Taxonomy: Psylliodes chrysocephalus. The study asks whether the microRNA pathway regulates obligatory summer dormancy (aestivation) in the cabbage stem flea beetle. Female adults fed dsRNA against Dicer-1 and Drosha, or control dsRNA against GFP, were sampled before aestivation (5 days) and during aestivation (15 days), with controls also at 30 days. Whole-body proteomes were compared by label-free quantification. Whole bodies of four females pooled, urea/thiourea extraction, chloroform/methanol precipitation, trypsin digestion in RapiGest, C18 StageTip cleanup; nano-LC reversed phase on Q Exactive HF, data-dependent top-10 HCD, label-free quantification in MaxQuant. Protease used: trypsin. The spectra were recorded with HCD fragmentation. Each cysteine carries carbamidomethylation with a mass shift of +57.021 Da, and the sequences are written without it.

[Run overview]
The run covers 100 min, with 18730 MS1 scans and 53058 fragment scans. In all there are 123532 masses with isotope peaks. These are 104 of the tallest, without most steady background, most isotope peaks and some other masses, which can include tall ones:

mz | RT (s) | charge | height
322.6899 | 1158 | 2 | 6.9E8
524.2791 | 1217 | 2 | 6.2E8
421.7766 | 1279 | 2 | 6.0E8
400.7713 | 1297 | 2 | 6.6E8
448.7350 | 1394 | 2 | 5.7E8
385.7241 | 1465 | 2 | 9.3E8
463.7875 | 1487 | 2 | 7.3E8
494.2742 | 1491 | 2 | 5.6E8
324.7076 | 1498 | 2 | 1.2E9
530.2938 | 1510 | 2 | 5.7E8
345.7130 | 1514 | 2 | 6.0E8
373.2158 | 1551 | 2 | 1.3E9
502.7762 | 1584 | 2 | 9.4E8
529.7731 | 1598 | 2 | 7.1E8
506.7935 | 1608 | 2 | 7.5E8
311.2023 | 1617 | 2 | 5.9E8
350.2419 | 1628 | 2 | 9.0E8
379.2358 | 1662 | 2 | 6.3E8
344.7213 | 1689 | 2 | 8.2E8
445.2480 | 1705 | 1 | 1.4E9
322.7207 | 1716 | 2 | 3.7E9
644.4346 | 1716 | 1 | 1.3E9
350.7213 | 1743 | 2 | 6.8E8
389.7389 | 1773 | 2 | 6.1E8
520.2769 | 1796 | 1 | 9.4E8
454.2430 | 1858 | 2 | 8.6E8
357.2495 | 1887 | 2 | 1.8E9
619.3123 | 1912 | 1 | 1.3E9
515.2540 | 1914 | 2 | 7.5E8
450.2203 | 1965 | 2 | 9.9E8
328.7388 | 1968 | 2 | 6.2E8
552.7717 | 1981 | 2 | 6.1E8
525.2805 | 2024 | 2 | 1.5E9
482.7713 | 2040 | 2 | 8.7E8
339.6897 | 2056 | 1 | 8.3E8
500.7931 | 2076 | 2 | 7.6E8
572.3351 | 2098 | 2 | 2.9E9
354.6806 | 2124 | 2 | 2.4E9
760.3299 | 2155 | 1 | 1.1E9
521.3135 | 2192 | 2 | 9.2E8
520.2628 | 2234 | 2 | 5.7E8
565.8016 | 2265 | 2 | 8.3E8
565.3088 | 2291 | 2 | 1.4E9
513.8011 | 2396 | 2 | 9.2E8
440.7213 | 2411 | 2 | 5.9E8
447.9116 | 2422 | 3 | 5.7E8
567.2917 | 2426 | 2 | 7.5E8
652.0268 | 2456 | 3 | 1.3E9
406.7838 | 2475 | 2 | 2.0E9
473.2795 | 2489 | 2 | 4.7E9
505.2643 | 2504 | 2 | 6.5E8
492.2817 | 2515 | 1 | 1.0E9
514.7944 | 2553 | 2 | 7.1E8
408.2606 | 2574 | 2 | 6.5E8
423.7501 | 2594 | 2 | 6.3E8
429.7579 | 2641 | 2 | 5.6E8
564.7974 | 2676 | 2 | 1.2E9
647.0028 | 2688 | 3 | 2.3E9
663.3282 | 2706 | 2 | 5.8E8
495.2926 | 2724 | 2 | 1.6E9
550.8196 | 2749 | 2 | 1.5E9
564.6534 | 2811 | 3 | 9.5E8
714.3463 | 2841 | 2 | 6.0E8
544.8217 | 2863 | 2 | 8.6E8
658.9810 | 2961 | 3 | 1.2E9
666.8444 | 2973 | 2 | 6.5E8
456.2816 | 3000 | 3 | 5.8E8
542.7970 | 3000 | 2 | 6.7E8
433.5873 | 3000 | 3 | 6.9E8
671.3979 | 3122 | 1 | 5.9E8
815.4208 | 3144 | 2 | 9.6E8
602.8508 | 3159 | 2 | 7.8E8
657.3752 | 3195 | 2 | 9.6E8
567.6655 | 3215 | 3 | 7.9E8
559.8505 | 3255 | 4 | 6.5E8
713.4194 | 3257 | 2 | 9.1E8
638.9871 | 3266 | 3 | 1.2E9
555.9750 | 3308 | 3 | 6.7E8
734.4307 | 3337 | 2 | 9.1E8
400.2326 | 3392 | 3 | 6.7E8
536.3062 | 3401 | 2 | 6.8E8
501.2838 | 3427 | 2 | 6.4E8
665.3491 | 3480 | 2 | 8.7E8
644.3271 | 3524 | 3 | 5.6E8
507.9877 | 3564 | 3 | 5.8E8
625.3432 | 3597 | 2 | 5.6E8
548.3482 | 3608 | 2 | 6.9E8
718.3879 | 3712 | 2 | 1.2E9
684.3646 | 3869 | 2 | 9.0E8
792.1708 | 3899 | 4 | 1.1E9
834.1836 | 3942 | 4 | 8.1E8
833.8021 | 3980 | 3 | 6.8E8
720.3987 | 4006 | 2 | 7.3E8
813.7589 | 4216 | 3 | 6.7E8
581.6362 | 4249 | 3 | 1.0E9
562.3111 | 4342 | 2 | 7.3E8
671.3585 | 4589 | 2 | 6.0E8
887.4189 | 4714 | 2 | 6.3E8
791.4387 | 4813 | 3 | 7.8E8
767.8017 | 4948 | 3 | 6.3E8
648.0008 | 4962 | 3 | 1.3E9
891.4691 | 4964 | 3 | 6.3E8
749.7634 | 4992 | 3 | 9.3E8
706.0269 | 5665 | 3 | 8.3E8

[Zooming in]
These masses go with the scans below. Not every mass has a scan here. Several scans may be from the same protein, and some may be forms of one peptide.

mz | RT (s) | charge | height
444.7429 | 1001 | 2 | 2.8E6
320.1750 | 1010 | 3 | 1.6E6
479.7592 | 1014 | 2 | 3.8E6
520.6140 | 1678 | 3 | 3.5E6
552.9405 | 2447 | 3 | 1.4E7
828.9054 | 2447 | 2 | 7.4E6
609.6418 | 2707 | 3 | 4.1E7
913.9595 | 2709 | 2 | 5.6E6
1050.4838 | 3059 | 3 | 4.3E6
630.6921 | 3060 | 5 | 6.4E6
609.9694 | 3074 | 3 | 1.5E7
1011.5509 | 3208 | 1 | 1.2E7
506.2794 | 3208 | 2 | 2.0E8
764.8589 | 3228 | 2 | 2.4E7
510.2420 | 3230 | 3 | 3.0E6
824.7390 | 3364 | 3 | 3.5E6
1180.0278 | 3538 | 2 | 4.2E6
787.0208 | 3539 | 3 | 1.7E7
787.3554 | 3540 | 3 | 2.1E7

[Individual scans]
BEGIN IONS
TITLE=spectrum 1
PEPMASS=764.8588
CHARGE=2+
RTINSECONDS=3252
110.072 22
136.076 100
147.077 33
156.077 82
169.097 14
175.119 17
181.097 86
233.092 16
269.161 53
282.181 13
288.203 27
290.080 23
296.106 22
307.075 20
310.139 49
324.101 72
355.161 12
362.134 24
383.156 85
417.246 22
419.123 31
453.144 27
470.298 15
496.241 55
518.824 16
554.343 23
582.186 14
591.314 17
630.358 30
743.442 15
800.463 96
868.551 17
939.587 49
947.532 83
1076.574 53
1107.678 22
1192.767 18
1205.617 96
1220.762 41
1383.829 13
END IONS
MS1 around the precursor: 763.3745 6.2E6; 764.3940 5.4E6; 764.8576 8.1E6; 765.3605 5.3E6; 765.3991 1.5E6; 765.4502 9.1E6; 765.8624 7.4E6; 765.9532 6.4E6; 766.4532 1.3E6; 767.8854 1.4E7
Matched peaks:
136.076	immonium Y
175.119	y(1)
288.203	y(2)
290.080	internal-CE
296.106	a(2)
324.101	b(2)
417.246	y(3)
419.123	internal-CEE
453.144	b(3)
582.186	b(4)
630.358	y(5)
743.442	y(6)
800.463	y(7)
947.532	y(8)
1076.574	y(9)
1205.617	y(10)
Hits: {"YCEEFGLNVEIR": "99%"}

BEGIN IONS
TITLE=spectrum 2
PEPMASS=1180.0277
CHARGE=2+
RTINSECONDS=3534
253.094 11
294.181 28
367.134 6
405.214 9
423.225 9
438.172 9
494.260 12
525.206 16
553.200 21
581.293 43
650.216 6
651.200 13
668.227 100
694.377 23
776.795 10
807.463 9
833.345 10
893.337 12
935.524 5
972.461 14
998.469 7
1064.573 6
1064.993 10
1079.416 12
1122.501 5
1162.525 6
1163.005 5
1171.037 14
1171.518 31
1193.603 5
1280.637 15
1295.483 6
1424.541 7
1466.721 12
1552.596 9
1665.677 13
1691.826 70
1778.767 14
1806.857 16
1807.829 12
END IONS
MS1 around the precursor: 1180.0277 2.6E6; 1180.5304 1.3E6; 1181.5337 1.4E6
Matched peaks:
253.094	internal-HD
294.181	y(2)
367.134	internal-NHD
405.214	y(3)-H2O
423.225	y(3)
438.172	internal-DANH
494.260	y(4)
525.206	a(5)
553.200	b(5)
581.293	y(5)
650.216	b(6)-H2O
651.200	b(6)-NH3
668.227	b(6)
694.377	y(6)
776.795	b(13)^2+
807.463	y(7)
833.345	b(14)^2+
893.337	b(8)
935.524	y(8)
972.461	y(16)^2+
1064.573	y(9)
1064.993	y(18)^2+
1079.416	b(9)
1171.518	parent-NH3^2+
1193.603	y(10)
1280.637	y(11)
1295.483	b(11)
1424.541	b(12)
1466.721	y(12)
1552.596	b(13)
1665.677	b(14)
1691.826	y(14)
1778.767	b(15)
1806.857	y(15)
Hits: {"DDANHDPQWSEEQIISAEFK": "99%"}

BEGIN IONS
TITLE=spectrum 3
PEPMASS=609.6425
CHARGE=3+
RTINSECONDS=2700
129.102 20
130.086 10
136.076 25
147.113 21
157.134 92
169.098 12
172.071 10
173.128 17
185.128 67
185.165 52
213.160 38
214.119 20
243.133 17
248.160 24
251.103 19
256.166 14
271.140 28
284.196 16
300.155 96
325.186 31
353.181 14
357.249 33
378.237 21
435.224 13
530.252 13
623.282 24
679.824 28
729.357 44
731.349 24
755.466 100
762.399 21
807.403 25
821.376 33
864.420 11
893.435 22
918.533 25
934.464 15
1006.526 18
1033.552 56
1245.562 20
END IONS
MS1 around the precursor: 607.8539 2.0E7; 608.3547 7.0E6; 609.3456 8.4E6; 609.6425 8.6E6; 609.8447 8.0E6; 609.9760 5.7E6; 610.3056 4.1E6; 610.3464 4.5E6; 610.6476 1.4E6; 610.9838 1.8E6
Matched peaks:
129.102	y(1)-H2O
130.086	y(1)-NH3
147.113	y(1)
214.119	b(2)
248.160	y(2)
256.166	internal-GVV
271.140	b(3)
353.181	b(4)-NH3
530.252	y(8)^2+
623.282	y(10)^2+
679.824	y(11)^2+
729.357	y(12)^2+
807.403	y(14)^2+
864.420	y(15)^2+
1245.562	y(10)
Hits: {"VNGVVIGEHEVEWMTK": "99%"}
Probably co-isolated: ALDYPLSTPIK/2 at m/z 609.34, with b(2) 185.128, b(3) 300.155, y(3) 357.249, y(7) 755.466, y(8) 918.533, y(9) 1033.552

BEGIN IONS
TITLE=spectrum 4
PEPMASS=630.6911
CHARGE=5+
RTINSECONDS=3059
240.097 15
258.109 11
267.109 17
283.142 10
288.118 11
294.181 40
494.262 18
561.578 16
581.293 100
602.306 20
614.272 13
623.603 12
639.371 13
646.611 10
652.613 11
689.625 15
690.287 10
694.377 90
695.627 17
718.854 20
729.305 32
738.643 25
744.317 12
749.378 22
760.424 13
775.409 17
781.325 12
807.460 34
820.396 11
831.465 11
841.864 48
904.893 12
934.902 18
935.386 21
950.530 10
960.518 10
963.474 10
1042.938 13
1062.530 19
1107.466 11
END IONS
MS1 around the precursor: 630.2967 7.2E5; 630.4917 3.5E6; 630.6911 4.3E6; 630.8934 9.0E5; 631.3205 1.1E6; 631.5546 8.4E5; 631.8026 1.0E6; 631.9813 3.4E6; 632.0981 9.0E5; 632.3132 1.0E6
Matched peaks:
240.097	internal-EQ-H2O
258.109	internal-EQ
267.109	b(2)
288.118	internal-SAE
294.181	y(2)
494.262	y(4)
561.578	b(14)^3+
581.293	y(5)
623.603	b(15)^3+
652.613	b(16)^3+
694.377	y(6)
695.627	b(17)^3+
729.305	b(12)^2+
738.643	b(18)^3+
781.325	b(19)^3+
807.460	y(7)
841.864	b(14)^2+
934.902	b(15)^2+
1042.938	b(17)^2+
1107.466	b(18)^2+
Hits: {"HETFFKDDANHDPQWSEEQIISAEFK with an M+1 precursor": "90%"}

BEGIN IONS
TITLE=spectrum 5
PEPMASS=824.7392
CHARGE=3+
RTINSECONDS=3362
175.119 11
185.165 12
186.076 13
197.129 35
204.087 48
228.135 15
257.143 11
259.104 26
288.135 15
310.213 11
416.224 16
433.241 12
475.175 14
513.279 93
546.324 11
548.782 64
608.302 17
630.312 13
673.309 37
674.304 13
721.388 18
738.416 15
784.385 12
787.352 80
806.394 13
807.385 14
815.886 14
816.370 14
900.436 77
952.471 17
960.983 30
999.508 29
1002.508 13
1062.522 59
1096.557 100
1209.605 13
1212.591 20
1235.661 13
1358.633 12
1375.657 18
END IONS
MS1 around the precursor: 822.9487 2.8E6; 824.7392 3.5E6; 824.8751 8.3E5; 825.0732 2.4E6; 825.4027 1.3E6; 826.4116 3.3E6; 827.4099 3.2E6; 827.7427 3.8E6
Matched peaks:
175.119	y(1)
197.129	internal-PV
228.135	internal-IN
257.143	y(5)^2+
259.104	b(3)
310.213	internal-PVI
416.224	y(4)
513.279	y(5)
548.782	y(10)^2+
608.302	b(7)-NH3
630.312	y(11)^2+
673.309	y(6)
721.388	b(8)-NH3
738.416	b(8)
787.352	y(7)
900.436	y(8)
999.508	y(9)
1096.557	y(10)
1212.591	b(13)
1358.633	b(14)-NH3
1375.657	b(14)
Hits: {"SNGLGPVISGNTDYPVINCPPGSR with an M+1 precursor": "90%"}

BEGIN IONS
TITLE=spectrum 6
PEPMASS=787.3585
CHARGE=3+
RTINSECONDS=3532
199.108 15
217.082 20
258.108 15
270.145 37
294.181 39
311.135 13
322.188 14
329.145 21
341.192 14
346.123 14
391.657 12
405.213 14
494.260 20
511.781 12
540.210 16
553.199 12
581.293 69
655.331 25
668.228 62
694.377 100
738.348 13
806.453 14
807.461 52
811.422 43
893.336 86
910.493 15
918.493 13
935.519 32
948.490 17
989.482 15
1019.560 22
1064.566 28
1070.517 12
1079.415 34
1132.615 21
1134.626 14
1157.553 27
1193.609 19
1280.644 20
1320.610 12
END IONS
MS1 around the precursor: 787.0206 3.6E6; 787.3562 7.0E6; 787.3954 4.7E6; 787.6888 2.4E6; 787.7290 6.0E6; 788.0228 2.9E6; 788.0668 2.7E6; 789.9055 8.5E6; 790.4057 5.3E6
Matched peaks:
217.082	internal-SE
258.108	internal-EQ
294.181	y(2)
346.123	internal-SEE
405.213	y(3)-H2O
494.260	y(4)
540.210	b(9)^2+
553.199	b(5)
581.293	y(5)
668.228	b(6)
694.377	y(6)
807.461	y(7)
893.336	b(8)
918.493	y(8)-NH3
935.519	y(8)
1064.566	y(9)
1079.415	b(9)
1193.609	y(10)
1280.644	y(11)
Hits: {"DDANHDPQWSEEQIISAEFK with an M+1 precursor": "99%"}

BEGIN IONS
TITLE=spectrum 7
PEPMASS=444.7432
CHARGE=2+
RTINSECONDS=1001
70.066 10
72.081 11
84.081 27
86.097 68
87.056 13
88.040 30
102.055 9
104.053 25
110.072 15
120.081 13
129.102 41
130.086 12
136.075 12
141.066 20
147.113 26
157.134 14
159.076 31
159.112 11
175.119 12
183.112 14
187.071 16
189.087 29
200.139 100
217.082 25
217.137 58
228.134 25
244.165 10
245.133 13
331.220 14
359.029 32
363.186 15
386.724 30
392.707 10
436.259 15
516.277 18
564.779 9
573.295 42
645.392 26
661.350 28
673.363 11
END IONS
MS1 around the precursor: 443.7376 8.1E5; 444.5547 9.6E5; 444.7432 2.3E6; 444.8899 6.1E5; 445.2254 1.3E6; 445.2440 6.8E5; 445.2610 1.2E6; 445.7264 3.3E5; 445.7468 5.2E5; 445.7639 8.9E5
Matched peaks:
72.081	immonium V
84.081	immonium K-NH3
86.097	immonium L/I
87.056	a(1)
88.040	immonium D
129.102	y(1)-H2O
130.086	y(1)-NH3
147.113	y(1)
200.139	a(2)
228.134	b(2)
363.186	y(3)
573.295	y(5)-NH3
661.350	y(6)
Hits: {"NLAQVTDK": "90%"}

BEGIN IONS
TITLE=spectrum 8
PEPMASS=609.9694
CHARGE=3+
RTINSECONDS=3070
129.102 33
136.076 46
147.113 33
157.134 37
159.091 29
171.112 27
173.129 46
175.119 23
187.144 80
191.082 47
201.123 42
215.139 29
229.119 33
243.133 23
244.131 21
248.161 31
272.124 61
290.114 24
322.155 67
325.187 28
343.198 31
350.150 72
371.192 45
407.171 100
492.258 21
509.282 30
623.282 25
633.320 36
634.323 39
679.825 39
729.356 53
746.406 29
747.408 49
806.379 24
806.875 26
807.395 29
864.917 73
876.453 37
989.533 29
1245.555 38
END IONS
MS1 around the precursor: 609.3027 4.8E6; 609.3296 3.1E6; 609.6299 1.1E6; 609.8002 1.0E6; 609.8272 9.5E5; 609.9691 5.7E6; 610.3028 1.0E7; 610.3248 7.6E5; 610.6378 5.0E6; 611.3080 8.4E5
Compared with scan 3, this peptide measures about 0.98 Da heavier. Shared peaks include that scan's y(1), y(2), y(10), y(10)^2+, y(11)^2+, y(12)^2+ and y(14)^2+. Moved by the same mass, divided by the ion's charge: scan 3's b(3) to 272.124, y(15)^2+ to 864.917.
Matched peaks:
129.102	y(1)-H2O
147.113	y(1)
159.091	immonium W
244.131	a(3)
248.161	y(2)
272.124	b(3)
343.198	a(4)
371.192	b(4)
623.282	y(10)^2+
679.825	y(11)^2+
729.356	y(12)^2+
807.395	y(14)^2+
864.917	y(15)^2+
1245.555	y(10)
Hits: {"VN[Deamidated]GVVIGEHEVEWMTK": "99%"}

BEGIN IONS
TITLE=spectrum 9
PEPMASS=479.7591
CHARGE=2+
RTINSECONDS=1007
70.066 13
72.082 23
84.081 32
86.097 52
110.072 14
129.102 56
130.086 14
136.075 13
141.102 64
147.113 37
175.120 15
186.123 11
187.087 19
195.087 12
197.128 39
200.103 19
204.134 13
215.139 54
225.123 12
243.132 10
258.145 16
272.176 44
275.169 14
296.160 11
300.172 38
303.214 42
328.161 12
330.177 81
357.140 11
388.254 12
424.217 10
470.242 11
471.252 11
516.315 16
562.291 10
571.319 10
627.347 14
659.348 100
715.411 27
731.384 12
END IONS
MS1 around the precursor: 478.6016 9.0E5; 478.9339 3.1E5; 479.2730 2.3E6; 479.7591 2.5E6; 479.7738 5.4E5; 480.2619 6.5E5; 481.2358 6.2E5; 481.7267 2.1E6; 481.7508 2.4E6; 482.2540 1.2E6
Matched peaks:
70.066	immonium P
84.081	immonium K-NH3
86.097	immonium L/I
175.120	y(1)
272.176	a(2)
300.172	b(2)
303.214	y(2)
330.177	y(6)^2+
357.140	internal-PSGD
471.252	parent-NH3^2+
562.291	y(5)
659.348	y(6)
Hits: {"LWPSGDKR": "85%"}

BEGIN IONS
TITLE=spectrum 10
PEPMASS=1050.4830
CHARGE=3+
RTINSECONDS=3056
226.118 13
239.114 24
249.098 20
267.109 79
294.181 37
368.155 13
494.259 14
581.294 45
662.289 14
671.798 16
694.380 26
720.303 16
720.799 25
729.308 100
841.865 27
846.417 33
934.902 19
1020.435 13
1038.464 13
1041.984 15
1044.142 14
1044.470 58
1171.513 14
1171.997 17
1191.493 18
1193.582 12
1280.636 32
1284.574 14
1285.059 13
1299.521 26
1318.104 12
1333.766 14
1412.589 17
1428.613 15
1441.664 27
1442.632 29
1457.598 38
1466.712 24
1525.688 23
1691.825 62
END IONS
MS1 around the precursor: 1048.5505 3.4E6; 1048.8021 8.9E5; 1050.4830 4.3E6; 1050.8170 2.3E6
Matched peaks:
226.118	internal-PQ
239.114	a(2)
249.098	b(2)-H2O
267.109	b(2)
294.181	y(2)
368.155	b(3)
494.259	y(4)
581.294	y(5)
662.289	b(5)
671.798	b(11)^2+
694.380	y(6)
720.303	b(12)-H2O^2+
720.799	b(12)-NH3^2+
729.308	b(12)^2+
841.865	b(14)^2+
846.417	y(14)^2+
934.902	b(15)^2+
1020.435	b(8)
1044.142	parent-H2O^3+
1044.470	parent-NH3^3+
1280.636	y(11)
1284.574	b(21)^2+
1441.664	y(24)^2+
1457.598	b(12)
1466.712	y(12)
1691.825	y(14)
Hits: {"HETFFKDDANHDPQWSEEQIISAEFK with an M+1 precursor": "99%"}

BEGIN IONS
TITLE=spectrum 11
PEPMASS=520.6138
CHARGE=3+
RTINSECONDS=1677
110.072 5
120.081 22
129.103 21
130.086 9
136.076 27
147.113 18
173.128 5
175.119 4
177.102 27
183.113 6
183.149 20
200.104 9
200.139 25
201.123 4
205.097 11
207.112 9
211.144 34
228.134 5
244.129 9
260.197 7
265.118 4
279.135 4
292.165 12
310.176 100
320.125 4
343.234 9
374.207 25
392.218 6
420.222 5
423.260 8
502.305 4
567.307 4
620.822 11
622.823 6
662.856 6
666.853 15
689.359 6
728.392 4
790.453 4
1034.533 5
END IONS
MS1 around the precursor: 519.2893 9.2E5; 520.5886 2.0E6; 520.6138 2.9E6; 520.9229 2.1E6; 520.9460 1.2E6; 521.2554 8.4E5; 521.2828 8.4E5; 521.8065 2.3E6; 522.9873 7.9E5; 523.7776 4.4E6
Relative to scan 7, the neutral mass is about 671.35 Da heavier. The peaks in common include scan 7's b(2) and y(1). Shifted by that mass: that scan's y(3) to 1034.533 (y(9) here).
Matched peaks:
129.103	y(1)-H2O
130.086	y(1)-NH3
147.113	y(1)
200.139	a(2)
228.134	b(2)
567.307	y(10)^2+
622.823	y(11)-NH3^2+
666.853	y(12)^2+
1034.533	y(9)
Hits: {"NLAQVTDKDLDTVK": "90%"}

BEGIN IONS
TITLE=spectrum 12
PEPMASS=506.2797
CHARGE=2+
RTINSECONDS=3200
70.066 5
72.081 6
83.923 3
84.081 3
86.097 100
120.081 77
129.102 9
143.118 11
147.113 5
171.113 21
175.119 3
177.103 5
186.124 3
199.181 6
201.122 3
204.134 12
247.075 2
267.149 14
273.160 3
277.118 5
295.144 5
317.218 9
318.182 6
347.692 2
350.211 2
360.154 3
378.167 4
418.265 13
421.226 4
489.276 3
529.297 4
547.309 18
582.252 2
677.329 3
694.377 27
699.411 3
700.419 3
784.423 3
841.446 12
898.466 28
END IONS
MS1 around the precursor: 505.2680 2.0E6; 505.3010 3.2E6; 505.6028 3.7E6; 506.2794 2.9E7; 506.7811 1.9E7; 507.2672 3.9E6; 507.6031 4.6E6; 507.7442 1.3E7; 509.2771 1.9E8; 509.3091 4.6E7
Matched peaks:
84.081	immonium K-NH3
86.097	immonium L/I
120.081	immonium F
129.102	y(1)-H2O
143.118	a(2)
147.113	y(1)
171.113	b(2)
186.124	y(2)-H2O
201.122	y(4)-NH3^2+
204.134	y(2)
267.149	internal-FF-CO
277.118	internal-FE
295.144	internal-FF
317.218	y(3)
318.182	b(3)
347.692	y(6)^2+
360.154	internal-FET-H2O
378.167	internal-FET
418.265	y(4)
421.226	y(7)^2+
529.297	y(5)-H2O
547.309	y(5)
677.329	b(6)-H2O
694.377	y(6)
841.446	y(7)
898.466	y(8)
Hits: {"LGFFETLGK": "99%"}

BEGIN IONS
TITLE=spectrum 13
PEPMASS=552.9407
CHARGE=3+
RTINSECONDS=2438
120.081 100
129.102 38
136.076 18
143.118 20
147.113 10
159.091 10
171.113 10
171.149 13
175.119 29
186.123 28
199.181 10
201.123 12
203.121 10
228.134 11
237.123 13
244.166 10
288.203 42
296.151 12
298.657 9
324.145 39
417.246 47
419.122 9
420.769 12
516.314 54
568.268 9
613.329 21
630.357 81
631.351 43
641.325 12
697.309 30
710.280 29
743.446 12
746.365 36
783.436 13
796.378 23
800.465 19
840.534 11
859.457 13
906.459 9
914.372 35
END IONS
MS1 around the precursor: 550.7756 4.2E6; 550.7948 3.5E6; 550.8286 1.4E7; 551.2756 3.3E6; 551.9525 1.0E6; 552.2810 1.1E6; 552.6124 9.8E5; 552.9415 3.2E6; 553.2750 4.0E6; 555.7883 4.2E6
Compared with scan 1, this peptide measures about 128.10 Da heavier. Recurring here: that scan's y(1), y(2), y(3), y(5), y(6) and y(7). Moved by the same mass: scan 1's b(4) to 710.280 (b(5) here).
Matched peaks:
120.081	immonium F
136.076	immonium Y
143.118	internal-GL-CO
171.113	internal-GL
175.119	y(1)
228.134	internal-LN
288.203	y(2)
417.246	y(3)
419.122	internal-CEE
516.314	y(4)
613.329	y(5)-NH3
630.357	y(5)
710.280	b(5)
743.446	y(6)
783.436	y(7)-NH3
800.465	y(7)
914.372	b(7)
Hits: {"KYCEEFGLNVEIR": "99%"}

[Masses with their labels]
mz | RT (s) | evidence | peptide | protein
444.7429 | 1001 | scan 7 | NLAQVTDK | PurE domain-containing protein (A0A9P0GA29)
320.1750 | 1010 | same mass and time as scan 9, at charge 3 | LWPSGDKR | PurE domain-containing protein (A0A9P0GA29)
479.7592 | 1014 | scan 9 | LWPSGDKR | PurE domain-containing protein (A0A9P0GA29)
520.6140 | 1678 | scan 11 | NLAQVTDKDLDTVK | PurE domain-containing protein (A0A9P0GA29)
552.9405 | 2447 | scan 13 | KYCEEFGLNVEIR | PurE domain-containing protein (A0A9P0GA29)
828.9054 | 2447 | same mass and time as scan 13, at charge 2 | KYCEEFGLNVEIR | PurE domain-containing protein (A0A9P0GA29)
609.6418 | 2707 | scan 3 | VNGVVIGEHEVEWMTK | PurE domain-containing protein (A0A9P0GA29)
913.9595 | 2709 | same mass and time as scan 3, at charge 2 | VNGVVIGEHEVEWMTK | PurE domain-containing protein (A0A9P0GA29)
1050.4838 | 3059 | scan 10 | HETFFKDDANHDPQWSEEQIISAEFK with an M+1 precursor | PurE domain-containing protein (A0A9P0GA29)
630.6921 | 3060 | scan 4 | HETFFKDDANHDPQWSEEQIISAEFK with an M+1 precursor | PurE domain-containing protein (A0A9P0GA29)
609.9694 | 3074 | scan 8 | VN[Deamidated]GVVIGEHEVEWMTK | PurE domain-containing protein (A0A9P0GA29)
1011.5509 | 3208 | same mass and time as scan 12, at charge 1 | LGFFETLGK | PurE domain-containing protein (A0A9P0GA29)
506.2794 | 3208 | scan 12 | LGFFETLGK | PurE domain-containing protein (A0A9P0GA29)
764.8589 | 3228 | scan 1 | YCEEFGLNVEIR | PurE domain-containing protein (A0A9P0GA29)
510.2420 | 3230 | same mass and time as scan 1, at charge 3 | YCEEFGLNVEIR | PurE domain-containing protein (A0A9P0GA29)
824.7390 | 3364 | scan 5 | SNGLGPVISGNTDYPVINCPPGSR with an M+1 precursor | PurE domain-containing protein (A0A9P0GA29)
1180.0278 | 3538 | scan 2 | DDANHDPQWSEEQIISAEFK | PurE domain-containing protein (A0A9P0GA29)
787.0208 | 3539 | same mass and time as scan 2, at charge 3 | DDANHDPQWSEEQIISAEFK | PurE domain-containing protein (A0A9P0GA29)
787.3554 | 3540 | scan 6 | DDANHDPQWSEEQIISAEFK with an M+1 precursor | PurE domain-containing protein (A0A9P0GA29)

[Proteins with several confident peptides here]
- Scans 1, 2, 3, 4, 5, 6, 7, 8, 9, 10, 11, 12 and 13: 10 peptides of PurE domain-containing protein (PSYICH_LOCUS7516, A0A9P0GA29). These scans cover residues 132-173, 221-228, 238-251, 290-302, 336-359 and 411-419 of its 426 residues.